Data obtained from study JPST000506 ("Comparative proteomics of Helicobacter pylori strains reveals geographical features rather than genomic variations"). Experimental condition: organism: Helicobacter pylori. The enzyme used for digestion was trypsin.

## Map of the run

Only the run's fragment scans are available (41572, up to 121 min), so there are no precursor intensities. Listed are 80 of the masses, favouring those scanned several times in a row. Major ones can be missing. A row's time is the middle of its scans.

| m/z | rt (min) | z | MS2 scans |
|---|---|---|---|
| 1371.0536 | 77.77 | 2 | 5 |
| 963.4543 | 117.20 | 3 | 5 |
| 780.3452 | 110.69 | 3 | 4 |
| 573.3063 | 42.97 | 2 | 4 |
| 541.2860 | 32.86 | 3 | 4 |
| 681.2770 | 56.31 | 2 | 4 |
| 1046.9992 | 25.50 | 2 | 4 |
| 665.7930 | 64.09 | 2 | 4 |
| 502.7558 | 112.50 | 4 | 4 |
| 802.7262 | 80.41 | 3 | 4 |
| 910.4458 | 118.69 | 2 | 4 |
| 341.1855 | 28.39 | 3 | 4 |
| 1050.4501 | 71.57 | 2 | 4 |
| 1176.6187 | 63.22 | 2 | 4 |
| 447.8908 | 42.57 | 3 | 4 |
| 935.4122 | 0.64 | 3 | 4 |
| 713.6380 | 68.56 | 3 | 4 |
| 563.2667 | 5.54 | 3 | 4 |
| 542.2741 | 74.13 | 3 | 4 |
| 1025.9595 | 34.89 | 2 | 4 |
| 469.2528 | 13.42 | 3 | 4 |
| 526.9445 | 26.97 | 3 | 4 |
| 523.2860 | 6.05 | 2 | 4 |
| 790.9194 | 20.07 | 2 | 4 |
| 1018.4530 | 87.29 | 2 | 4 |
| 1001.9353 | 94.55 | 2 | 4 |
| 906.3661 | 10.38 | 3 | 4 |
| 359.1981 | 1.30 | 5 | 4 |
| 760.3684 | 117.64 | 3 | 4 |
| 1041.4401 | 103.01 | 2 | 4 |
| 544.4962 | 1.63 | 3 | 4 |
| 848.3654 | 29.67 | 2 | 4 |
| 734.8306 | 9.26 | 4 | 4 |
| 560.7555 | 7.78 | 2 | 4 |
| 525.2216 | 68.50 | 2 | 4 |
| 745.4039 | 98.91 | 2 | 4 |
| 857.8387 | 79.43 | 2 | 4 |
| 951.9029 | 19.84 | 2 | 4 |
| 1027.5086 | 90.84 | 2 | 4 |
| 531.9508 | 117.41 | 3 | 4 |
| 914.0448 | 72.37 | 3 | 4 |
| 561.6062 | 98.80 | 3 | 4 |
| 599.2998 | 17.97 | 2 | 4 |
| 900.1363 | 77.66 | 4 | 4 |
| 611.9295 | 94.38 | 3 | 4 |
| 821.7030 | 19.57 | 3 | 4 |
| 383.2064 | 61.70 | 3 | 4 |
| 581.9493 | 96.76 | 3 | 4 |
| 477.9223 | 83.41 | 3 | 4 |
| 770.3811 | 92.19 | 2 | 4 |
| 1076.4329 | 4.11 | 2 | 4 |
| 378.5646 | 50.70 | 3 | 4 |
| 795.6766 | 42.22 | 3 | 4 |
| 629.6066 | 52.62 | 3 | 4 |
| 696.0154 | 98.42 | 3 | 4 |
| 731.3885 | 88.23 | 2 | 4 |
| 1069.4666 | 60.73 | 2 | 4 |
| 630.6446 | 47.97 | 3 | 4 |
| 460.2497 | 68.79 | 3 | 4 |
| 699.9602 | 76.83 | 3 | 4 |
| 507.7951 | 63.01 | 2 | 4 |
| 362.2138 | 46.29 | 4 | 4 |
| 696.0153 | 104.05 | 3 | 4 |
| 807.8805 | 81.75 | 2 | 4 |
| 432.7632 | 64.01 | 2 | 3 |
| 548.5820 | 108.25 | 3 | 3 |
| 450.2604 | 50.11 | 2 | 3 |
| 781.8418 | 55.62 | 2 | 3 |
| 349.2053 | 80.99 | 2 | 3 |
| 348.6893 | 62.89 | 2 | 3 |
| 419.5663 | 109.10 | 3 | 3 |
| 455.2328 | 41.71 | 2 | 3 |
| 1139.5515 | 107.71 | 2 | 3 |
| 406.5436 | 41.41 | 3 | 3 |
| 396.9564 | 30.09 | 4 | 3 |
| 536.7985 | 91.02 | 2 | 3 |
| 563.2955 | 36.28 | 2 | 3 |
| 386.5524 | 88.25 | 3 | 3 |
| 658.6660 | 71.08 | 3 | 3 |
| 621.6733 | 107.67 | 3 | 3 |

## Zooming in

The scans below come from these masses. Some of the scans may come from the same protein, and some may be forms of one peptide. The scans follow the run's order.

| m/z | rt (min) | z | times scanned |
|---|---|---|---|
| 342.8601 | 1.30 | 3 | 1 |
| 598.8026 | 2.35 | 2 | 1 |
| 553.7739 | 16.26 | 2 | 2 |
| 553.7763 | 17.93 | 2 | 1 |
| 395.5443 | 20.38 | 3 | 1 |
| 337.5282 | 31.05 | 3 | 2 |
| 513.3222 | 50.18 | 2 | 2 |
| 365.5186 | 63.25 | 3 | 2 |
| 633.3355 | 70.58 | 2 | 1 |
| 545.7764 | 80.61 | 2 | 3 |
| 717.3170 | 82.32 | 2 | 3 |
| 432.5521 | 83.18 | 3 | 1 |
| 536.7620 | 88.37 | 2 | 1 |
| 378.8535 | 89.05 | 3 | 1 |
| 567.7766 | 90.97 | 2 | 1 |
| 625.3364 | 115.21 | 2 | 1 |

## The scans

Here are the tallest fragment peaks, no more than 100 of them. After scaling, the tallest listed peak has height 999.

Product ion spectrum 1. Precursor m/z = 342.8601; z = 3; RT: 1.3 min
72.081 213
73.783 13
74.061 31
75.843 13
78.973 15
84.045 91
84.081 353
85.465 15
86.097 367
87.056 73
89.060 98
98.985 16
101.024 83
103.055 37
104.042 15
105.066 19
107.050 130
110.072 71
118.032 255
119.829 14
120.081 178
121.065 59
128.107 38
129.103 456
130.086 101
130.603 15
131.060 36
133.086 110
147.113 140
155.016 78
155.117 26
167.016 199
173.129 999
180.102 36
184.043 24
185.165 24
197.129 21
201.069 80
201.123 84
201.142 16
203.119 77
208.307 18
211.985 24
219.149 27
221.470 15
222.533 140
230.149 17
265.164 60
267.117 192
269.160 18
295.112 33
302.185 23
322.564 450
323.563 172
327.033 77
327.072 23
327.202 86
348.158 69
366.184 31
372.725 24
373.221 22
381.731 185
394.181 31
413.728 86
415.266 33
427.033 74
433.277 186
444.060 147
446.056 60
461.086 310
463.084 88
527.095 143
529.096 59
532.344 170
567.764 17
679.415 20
Putative peptide: SIM[Oxidation]FVGTKK [near certain, 99%]
Assigned peaks: 72.081 -> immonium V | 74.061 -> y1^2 | 84.081 -> immonium K-NH3 | 86.097 -> immonium L/I | 120.081 -> immonium F | 129.103 -> y1-H2O | 130.086 -> y1-NH3 | 147.113 -> y1 | 173.129 -> a2 | 201.123 -> b2 | 348.158 -> b3 | 381.731 -> y7-CH4SO^2 | 394.181 -> internal M[Oxidation]FV | 413.728 -> y7^2 | 415.266 -> y4-H2O | 433.277 -> y4 | 532.344 -> y5 | 679.415 -> y6

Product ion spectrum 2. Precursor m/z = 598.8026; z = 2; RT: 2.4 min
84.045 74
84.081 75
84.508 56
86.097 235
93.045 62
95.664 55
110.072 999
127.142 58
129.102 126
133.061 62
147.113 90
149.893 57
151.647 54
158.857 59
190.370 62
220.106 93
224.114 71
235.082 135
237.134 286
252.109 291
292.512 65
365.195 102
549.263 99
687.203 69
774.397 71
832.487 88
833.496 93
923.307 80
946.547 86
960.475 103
Putative peptide: none found

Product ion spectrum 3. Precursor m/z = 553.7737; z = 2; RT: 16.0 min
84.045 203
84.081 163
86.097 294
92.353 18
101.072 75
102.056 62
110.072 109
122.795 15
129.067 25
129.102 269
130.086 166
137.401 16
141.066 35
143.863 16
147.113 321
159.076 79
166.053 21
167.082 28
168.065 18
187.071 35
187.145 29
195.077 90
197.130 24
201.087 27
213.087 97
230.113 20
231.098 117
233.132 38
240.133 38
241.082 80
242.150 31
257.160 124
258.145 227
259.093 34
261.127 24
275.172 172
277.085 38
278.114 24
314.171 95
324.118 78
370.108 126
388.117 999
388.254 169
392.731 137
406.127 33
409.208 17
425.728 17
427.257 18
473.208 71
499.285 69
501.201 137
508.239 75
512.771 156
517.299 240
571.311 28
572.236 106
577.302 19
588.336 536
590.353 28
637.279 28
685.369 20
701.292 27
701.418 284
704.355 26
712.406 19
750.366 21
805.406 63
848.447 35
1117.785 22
Putative peptide: EEM[Oxidation]LAEIQK [near certain, 99%]
Assigned peaks: 84.045 -> immonium E-H2O | 84.081 -> immonium K-NH3 | 86.097 -> immonium L/I | 101.072 -> immonium Q | 102.056 -> a1 | 129.102 -> y1-H2O | 130.086 -> y1-NH3 | 147.113 -> y1 | 201.087 -> internal AE | 231.098 -> a2 | 233.132 -> internal M[Oxidation]L-CO | 241.082 -> b2-H2O | 242.150 -> internal IQ | 257.160 -> y2-H2O | 258.145 -> y2-NH3 | 259.093 -> b2 | 261.127 -> internal M[Oxidation]L | 275.172 -> y2 | 277.085 -> internal EM[Oxidation] | 314.171 -> internal LAE | 388.117 -> b3-H2O | 388.254 -> y3 | 406.127 -> b3 | 427.257 -> internal LAEI | 499.285 -> y4-H2O | 501.201 -> b4-H2O | 517.299 -> y4 | 571.311 -> y5-NH3 | 572.236 -> b5-H2O | 588.336 -> y5 | 701.418 -> y6 | 848.447 -> y7

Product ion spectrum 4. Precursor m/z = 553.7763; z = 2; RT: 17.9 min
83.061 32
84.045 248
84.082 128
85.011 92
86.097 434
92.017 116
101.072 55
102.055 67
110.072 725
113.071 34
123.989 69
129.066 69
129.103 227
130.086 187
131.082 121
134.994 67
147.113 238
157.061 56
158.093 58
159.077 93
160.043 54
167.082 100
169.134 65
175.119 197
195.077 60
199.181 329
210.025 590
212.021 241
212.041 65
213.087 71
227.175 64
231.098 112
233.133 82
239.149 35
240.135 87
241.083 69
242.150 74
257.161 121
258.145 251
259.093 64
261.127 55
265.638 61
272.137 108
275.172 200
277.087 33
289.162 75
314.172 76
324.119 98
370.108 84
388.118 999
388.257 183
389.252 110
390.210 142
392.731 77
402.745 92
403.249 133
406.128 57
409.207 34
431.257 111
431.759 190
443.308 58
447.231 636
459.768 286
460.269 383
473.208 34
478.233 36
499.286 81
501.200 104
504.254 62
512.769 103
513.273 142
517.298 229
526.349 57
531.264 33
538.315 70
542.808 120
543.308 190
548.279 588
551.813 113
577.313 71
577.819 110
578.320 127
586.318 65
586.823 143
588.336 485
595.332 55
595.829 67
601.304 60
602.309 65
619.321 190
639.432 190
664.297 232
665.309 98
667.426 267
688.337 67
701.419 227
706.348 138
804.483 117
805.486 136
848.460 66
The same precursor as scan 3, but 2 min later. Recurring here: that scan's b3, y1, y2, y3, y4, y5, y6 and y7.
Putative peptide: EEM[Oxidation]LAEIQK [near certain, 99%]
Assigned peaks: 84.045 -> immonium E-H2O | 84.082 -> immonium K-NH3 | 86.097 -> immonium L/I | 101.072 -> immonium Q | 102.055 -> a1 | 129.103 -> y1-H2O | 130.086 -> y1-NH3 | 147.113 -> y1 | 231.098 -> a2 | 241.083 -> b2-H2O | 257.161 -> y2-H2O | 258.145 -> y2-NH3 | 259.093 -> b2 | 275.172 -> y2 | 314.172 -> internal LAE | 388.118 -> b3-H2O | 388.257 -> y3 | 406.128 -> b3 | 499.286 -> y4-H2O | 501.200 -> b4-H2O | 517.298 -> y4 | 588.336 -> y5 | 701.419 -> y6 | 848.460 -> y7

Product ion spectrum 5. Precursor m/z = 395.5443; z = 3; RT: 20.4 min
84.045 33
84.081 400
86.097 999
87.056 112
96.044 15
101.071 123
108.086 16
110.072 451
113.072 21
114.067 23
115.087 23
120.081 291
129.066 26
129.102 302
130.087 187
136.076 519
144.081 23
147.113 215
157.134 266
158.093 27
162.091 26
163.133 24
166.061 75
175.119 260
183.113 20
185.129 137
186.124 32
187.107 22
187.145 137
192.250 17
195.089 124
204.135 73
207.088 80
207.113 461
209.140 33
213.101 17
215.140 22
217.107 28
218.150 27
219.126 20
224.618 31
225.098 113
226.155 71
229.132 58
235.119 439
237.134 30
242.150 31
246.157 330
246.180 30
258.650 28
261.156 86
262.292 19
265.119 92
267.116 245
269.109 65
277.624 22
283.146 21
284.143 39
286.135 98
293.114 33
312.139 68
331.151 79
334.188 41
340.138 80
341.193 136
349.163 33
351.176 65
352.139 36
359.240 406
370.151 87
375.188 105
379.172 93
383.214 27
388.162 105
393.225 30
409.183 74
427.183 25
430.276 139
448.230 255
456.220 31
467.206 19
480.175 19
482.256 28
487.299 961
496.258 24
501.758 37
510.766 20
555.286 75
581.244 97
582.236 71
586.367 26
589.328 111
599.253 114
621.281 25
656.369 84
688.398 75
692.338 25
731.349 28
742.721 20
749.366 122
Putative peptide: NPHSYVGALAR [near certain, 99%]
Assigned peaks: 86.097 -> immonium L/I | 87.056 -> a1 | 101.071 -> internal GA-CO | 110.072 -> immonium H | 129.066 -> internal GA | 136.076 -> immonium Y | 157.134 -> internal AL-CO | 158.093 -> y1-NH3 | 175.119 -> y1 | 185.129 -> internal AL | 207.088 -> internal HS-H2O | 225.098 -> internal HS | 229.132 -> y2-NH3 | 235.119 -> internal PH | 242.150 -> internal GAL | 246.157 -> y2 | 331.151 -> b3-H2O | 349.163 -> b3 | 359.240 -> y3 | 370.151 -> internal HSY-H2O | 388.162 -> internal HSY | 430.276 -> y4 | 487.299 -> y5 | 581.244 -> b5-H2O | 582.236 -> b5-NH3 | 586.367 -> y6 | 599.253 -> b5

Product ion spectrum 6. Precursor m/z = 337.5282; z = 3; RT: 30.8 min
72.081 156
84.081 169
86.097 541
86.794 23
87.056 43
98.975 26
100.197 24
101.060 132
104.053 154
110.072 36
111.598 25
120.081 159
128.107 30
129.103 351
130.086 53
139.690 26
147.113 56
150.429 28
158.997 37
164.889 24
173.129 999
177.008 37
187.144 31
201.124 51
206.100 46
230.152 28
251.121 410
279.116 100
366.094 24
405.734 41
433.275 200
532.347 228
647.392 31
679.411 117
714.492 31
Against scan 1, this peptide measures about 16.00 Da lighter. Recurring here: that scan's b2, y1, y4, y5 and y6. Shifted by that mass, divided by the ion's charge: scan 1's y7^2 to 405.734.
Putative peptide: SIMFVGTKK [near certain, 99%]
Assigned peaks: 72.081 -> immonium V | 84.081 -> immonium K-NH3 | 86.097 -> immonium L/I | 104.053 -> immonium M | 120.081 -> immonium F | 129.103 -> y1-H2O | 130.086 -> y1-NH3 | 147.113 -> y1 | 173.129 -> a2 | 201.124 -> b2 | 230.152 -> internal TK | 251.121 -> internal MF-CO | 279.116 -> internal MF | 405.734 -> y7^2 | 433.275 -> y4 | 532.347 -> y5 | 679.411 -> y6

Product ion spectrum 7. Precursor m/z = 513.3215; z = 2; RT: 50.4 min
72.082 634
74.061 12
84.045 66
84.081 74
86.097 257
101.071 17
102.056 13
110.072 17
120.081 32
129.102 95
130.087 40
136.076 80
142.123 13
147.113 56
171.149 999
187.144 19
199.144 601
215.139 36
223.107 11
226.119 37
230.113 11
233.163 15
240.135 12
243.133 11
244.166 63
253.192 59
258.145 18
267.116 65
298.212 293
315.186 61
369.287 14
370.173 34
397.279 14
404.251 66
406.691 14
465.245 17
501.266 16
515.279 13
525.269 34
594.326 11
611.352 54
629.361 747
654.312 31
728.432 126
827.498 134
Putative peptide: VVVVPQGSLK [near certain, 99%]
Assigned peaks: 72.082 -> immonium V | 84.045 -> immonium Q-NH3 | 84.081 -> immonium K-NH3 | 86.097 -> immonium L/I | 101.071 -> immonium Q | 129.102 -> y1-H2O | 130.087 -> y1-NH3 | 147.113 -> y1 | 171.149 -> a2 | 199.144 -> b2 | 226.119 -> internal PQ | 258.145 -> y5-NH3^2 | 298.212 -> b3 | 315.186 -> y6^2 | 369.287 -> a4 | 370.173 -> internal PQGS | 397.279 -> b4 | 404.251 -> y4 | 515.279 -> y5-NH3 | 611.352 -> y6-H2O | 629.361 -> y6 | 728.432 -> y7 | 827.498 -> y8

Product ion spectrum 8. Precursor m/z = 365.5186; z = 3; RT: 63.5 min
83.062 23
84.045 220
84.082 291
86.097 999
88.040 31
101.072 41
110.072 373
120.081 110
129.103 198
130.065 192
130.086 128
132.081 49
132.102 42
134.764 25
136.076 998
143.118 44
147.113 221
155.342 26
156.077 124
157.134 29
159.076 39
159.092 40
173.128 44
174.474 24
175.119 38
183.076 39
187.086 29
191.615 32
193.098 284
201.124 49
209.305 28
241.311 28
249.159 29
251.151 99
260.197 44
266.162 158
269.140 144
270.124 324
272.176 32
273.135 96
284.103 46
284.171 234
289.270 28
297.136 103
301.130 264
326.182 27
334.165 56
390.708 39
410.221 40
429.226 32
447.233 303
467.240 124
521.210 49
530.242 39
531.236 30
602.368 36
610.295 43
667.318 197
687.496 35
Putative peptide: QWLGYYHK [near certain, 99%]
Assigned peaks: 84.045 -> immonium Q-NH3 | 84.082 -> immonium K-NH3 | 86.097 -> immonium L/I | 101.072 -> a1 | 110.072 -> immonium H | 129.103 -> y1-H2O | 130.086 -> y1-NH3 | 136.076 -> immonium Y | 147.113 -> y1 | 159.092 -> immonium W | 266.162 -> y2-H2O | 273.135 -> internal YH-CO | 284.171 -> y2 | 297.136 -> b2-H2O | 301.130 -> internal YH | 334.165 -> y5^2 | 390.708 -> y6^2 | 410.221 -> b3-H2O | 429.226 -> y3-H2O | 447.233 -> y3 | 467.240 -> b4-H2O | 521.210 -> internal GYYH | 610.295 -> y4 | 667.318 -> y5

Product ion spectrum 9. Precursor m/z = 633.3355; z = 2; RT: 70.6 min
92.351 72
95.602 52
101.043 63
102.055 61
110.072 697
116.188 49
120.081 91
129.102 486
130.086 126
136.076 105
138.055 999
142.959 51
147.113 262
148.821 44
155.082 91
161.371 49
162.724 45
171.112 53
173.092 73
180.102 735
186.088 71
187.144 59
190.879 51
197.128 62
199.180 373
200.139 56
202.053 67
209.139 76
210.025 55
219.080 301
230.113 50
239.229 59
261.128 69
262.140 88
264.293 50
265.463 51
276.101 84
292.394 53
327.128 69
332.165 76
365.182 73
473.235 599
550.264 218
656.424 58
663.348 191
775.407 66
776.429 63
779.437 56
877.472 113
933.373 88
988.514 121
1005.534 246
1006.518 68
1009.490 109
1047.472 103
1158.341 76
Putative peptide: IM[Oxidation]QTLIGQSMK [near certain, 99%]
Assigned peaks: 129.102 -> y1-H2O | 130.086 -> y1-NH3 | 147.113 -> y1 | 197.128 -> b2-CH4SO | 261.128 -> b2 | 365.182 -> y3 | 550.264 -> y5 | 663.348 -> y6 | 776.429 -> y7 | 877.472 -> y8 | 988.514 -> b9 | 1005.534 -> y9

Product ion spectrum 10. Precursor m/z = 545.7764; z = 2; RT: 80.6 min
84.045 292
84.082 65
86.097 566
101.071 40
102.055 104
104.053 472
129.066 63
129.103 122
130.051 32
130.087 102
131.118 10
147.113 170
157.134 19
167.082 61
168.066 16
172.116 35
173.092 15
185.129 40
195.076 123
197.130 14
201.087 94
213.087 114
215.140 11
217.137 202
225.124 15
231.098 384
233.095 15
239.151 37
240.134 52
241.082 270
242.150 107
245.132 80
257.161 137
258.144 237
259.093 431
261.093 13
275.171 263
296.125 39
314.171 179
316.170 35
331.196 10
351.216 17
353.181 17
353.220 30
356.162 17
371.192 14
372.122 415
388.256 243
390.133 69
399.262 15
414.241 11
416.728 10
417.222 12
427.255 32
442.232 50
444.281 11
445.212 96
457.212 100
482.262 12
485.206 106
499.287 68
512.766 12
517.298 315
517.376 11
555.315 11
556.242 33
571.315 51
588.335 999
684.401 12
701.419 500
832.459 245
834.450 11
Compared with scan 3, this peptide measures about 15.99 Da lighter. Shared peaks include that scan's b2, y1, y2, y3, y4, y5 and y6. Shifted by that mass: that scan's b3 to 390.133, y7 to 832.459.
Putative peptide: EEMLAEIQK [near certain, 99%]
Assigned peaks: 84.045 -> immonium E-H2O | 84.082 -> immonium K-NH3 | 86.097 -> immonium L/I | 101.071 -> immonium Q | 102.055 -> a1 | 104.053 -> immonium M | 129.103 -> y1-H2O | 130.087 -> y1-NH3 | 147.113 -> y1 | 157.134 -> internal LA-CO | 173.092 -> internal AE-CO | 185.129 -> internal LA | 201.087 -> internal AE | 217.137 -> internal ML-CO | 231.098 -> a2 | 241.082 -> b2-H2O | 242.150 -> internal IQ | 245.132 -> internal ML | 257.161 -> y2-H2O | 258.144 -> y2-NH3 | 259.093 -> b2 | 275.171 -> y2 | 314.171 -> internal LAE | 316.170 -> internal MLA | 351.216 -> y6^2 | 353.181 -> internal EIQ-H2O | 371.192 -> internal EIQ | 372.122 -> b3-H2O | 388.256 -> y3 | 390.133 -> b3 | 427.255 -> internal LAEI | 442.232 -> internal AEIQ | 445.212 -> internal EMLA | 485.206 -> b4-H2O | 499.287 -> y4-H2O | 517.298 -> y4 | 556.242 -> b5-H2O | 571.315 -> y5-NH3 | 588.335 -> y5 | 701.419 -> y6 | 832.459 -> y7

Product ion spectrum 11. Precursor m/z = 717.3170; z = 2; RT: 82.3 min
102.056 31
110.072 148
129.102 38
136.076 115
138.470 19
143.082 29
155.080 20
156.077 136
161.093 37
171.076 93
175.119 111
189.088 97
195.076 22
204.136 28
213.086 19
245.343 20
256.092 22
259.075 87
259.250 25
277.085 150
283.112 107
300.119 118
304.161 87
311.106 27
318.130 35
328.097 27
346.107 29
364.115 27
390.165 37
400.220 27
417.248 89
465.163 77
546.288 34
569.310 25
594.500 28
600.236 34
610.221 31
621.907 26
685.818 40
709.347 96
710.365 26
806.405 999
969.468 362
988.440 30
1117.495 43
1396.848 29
Putative peptide: unknown

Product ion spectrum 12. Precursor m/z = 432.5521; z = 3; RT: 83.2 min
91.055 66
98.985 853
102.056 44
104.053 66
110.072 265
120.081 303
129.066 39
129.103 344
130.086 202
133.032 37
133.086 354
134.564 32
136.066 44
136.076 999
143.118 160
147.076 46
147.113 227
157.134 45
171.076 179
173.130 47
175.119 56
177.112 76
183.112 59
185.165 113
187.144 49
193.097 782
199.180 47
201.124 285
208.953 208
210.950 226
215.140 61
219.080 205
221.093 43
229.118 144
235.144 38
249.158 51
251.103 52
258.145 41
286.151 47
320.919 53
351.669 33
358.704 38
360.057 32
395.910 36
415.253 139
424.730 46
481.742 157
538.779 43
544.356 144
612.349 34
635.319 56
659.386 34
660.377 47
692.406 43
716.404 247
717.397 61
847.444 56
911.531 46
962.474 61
Putative peptide: GYIDMGDGALRK [near certain, 99%]
Assigned peaks: 104.053 -> immonium M | 129.103 -> y1-H2O | 130.086 -> y1-NH3 | 136.076 -> immonium Y | 147.113 -> y1 | 193.097 -> a2 | 221.093 -> b2 | 358.704 -> y7^2 | 481.742 -> y9^2 | 544.356 -> y5 | 659.386 -> y6 | 716.404 -> y7 | 847.444 -> y8 | 962.474 -> y9

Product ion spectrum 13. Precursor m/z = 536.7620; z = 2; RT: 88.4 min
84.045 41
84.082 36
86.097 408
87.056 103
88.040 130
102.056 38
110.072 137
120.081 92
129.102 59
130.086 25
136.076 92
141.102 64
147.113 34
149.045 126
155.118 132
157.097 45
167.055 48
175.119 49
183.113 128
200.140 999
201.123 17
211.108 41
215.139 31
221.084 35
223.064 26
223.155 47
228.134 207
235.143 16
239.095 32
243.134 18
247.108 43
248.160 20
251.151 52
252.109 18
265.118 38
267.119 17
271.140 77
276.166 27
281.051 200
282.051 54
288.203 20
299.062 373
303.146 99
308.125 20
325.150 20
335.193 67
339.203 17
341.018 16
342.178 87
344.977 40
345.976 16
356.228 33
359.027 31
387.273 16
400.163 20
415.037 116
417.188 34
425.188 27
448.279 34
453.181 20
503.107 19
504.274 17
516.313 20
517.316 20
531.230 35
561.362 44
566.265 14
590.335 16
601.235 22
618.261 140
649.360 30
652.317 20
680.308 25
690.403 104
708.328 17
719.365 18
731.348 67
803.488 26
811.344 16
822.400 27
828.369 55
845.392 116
Putative peptide: NINLSNNHF [toss-up, 50%] or NINISNNHF [toss-up, 50%]
The sequence fits with Ile and with Leu.
Assigned peaks under the best match: 86.097 -> immonium L/I | 87.056 -> a1 | 110.072 -> immonium H | 120.081 -> immonium F | 183.113 -> internal LS-H2O | 200.140 -> a2 | 201.123 -> internal LS | 211.108 -> b2-NH3 | 228.134 -> b2 | 252.109 -> internal NH | 303.146 -> y2 | 325.150 -> b3-NH3 | 342.178 -> b3 | 400.163 -> y3-NH3 | 417.188 -> y3 | 453.181 -> internal SNNH | 531.230 -> y4 | 601.235 -> y5-NH3 | 618.261 -> y5 | 731.348 -> y6 | 828.369 -> y7-NH3 | 845.392 -> y7
Probable co-eluting peptide: VGNIELISTK, 2+, precursor 537.31. Ions: 147.113 -> y1 | 157.097 -> b2 | 248.160 -> y2 | 271.140 -> b3 | 335.193 -> y3 | 448.279 -> y4 | 561.362 -> y5 | 690.403 -> y6 | 803.488 -> y7

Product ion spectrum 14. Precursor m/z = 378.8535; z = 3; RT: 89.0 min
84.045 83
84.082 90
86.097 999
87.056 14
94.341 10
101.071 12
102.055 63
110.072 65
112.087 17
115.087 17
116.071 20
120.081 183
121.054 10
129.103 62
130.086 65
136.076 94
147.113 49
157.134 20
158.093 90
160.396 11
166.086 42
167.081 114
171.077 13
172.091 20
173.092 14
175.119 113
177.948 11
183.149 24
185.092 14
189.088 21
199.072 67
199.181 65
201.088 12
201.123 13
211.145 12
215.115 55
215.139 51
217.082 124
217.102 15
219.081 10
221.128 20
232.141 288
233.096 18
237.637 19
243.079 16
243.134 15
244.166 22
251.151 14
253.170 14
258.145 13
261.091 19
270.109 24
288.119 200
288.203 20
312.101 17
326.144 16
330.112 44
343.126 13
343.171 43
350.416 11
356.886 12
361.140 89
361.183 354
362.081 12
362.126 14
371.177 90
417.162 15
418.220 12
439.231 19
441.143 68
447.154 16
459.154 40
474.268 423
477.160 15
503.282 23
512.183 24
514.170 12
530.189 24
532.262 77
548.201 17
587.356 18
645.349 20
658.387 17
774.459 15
Putative peptide: EMSEAILEGR [near certain, 99%]
Assigned peaks: 84.045 -> immonium E-H2O | 86.097 -> immonium L/I | 102.055 -> a1 | 112.087 -> immonium R-NH3 | 158.093 -> y1-NH3 | 172.091 -> y3-H2O^2 | 173.092 -> internal EA-CO | 175.119 -> y1 | 189.088 -> internal SE-CO | 199.072 -> internal SE-H2O | 201.088 -> internal EA | 215.115 -> y2-NH3 | 215.139 -> internal LE-CO | 217.082 -> internal SE | 219.081 -> internal MS | 232.141 -> y2 | 233.096 -> a2 | 237.637 -> y4^2 | 243.079 -> b2-H2O | 243.134 -> internal LE | 261.091 -> b2 | 270.109 -> internal SEA-H2O | 288.119 -> internal SEA | 330.112 -> b3-H2O | 343.171 -> y3-H2O | 361.183 -> y3 | 459.154 -> b4-H2O | 474.268 -> y4 | 477.160 -> b4 | 530.189 -> b5-H2O | 548.201 -> b5 | 587.356 -> y5 | 658.387 -> y6

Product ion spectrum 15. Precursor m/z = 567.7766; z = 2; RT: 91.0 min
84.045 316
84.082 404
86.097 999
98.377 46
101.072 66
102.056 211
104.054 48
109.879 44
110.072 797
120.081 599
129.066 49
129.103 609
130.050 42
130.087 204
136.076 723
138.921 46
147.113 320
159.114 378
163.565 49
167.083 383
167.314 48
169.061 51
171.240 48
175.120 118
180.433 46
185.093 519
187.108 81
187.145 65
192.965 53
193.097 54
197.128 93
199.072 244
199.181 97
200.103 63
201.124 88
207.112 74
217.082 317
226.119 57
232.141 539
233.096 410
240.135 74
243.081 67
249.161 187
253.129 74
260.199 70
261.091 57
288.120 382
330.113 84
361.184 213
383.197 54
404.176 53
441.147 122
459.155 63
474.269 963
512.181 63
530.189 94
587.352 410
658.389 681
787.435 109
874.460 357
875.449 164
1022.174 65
Same neutral mass as scan 14, in a different charge state, but 2 min later. Recurring here: scan 14's b2, y1, y2, y3, y4, y5 and y6.
Putative peptide: EMSEAILEGR [near certain, 99%]
Assigned peaks: 84.045 -> immonium E-H2O | 86.097 -> immonium L/I | 102.056 -> a1 | 104.054 -> immonium M | 175.120 -> y1 | 232.141 -> y2 | 233.096 -> a2 | 243.081 -> b2-H2O | 261.091 -> b2 | 288.120 -> internal SEA | 330.113 -> b3-H2O | 361.184 -> y3 | 459.155 -> b4-H2O | 474.269 -> y4 | 530.189 -> b5-H2O | 587.352 -> y5 | 658.389 -> y6 | 787.435 -> y7 | 874.460 -> y8

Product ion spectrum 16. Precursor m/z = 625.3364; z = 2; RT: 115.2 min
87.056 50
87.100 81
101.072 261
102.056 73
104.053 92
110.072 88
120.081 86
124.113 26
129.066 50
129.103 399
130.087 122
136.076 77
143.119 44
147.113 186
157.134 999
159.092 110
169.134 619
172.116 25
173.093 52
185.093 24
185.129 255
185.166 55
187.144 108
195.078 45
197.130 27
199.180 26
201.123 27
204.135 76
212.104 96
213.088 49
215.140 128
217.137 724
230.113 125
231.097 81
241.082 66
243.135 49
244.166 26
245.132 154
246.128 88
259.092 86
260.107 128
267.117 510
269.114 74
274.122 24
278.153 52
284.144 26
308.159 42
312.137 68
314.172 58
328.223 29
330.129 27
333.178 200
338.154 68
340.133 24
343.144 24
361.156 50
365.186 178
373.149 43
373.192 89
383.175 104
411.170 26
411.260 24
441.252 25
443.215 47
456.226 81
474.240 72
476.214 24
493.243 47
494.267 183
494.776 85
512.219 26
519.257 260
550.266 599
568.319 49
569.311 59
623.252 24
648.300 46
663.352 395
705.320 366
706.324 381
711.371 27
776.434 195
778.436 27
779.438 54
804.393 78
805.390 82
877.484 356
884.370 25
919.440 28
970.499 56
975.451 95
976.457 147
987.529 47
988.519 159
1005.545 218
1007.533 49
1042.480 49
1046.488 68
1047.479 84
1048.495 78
Compared with scan 9, this peptide measures about 16.00 Da lighter. The peaks in common include scan 9's y1, y3, y5, y6, y7, y8 and y9. Shifted by that mass: scan 9's b2 to 245.132.
Putative peptide: IMQTLIGQSMK [near certain, 99%]
Assigned peaks: 101.072 -> immonium Q | 104.053 -> immonium M | 129.103 -> y1-H2O | 130.087 -> y1-NH3 | 147.113 -> y1 | 217.137 -> a2 | 245.132 -> b2 | 278.153 -> y2 | 328.223 -> internal TLI | 343.144 -> internal MQT-H2O | 361.156 -> internal MQT | 365.186 -> y3 | 373.192 -> b3 | 456.226 -> b4-H2O | 474.240 -> b4 | 476.214 -> y4-NH3 | 493.243 -> y4 | 494.267 -> y9-H2O^2 | 550.266 -> y5 | 569.311 -> b5-H2O | 663.352 -> y6 | 776.434 -> y7 | 877.484 -> y8 | 987.529 -> y9-H2O | 988.519 -> y9-NH3 | 1005.545 -> y9

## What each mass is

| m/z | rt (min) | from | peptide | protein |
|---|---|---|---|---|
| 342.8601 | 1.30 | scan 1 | SIM[Oxidation]FVGTKK | rpsB |
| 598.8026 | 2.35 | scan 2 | no label | - |
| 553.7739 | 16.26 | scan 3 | EEM[Oxidation]LAEIQK | rpsB |
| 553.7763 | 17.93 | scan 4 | EEM[Oxidation]LAEIQK | rpsB |
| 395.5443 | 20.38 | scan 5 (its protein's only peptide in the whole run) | NPHSYVGALAR | Outer membrane family protein (A0A438ZQ07) (rests on one peptide) |
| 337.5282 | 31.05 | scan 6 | SIMFVGTKK | rpsB |
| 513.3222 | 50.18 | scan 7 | VVVVPQGSLK | mltG |
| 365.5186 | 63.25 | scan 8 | QWLGYYHK | mltG |
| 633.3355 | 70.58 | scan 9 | IM[Oxidation]QTLIGQSMK | mltG |
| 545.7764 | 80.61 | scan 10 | EEMLAEIQK | rpsB |
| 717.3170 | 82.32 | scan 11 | no label | - |
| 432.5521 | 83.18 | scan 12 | GYIDMGDGALRK | mltG |
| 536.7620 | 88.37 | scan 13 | NINLSNNHF (I or L uncertain) | mltG |
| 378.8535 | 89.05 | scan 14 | EMSEAILEGR | rpsB |
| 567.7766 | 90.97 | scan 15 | EMSEAILEGR | rpsB |
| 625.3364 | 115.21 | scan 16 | IMQTLIGQSMK | mltG |

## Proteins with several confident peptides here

- Scans 1, 3, 4, 6, 10, 14 and 15: 3 peptides of Small ribosomal subunit protein uS2 (rpsB, P56009). These scans cover residues 64-72, 214-223 and 249-257 of its 264 residues.
- Scans 7, 8, 9, 12, 13 and 16: 5 peptides of Endolytic murein transglycosylase (mltG, O25309). These scans cover residues 43-52, 82-93, 173-183, 191-198 and 321-329 of its 329 residues.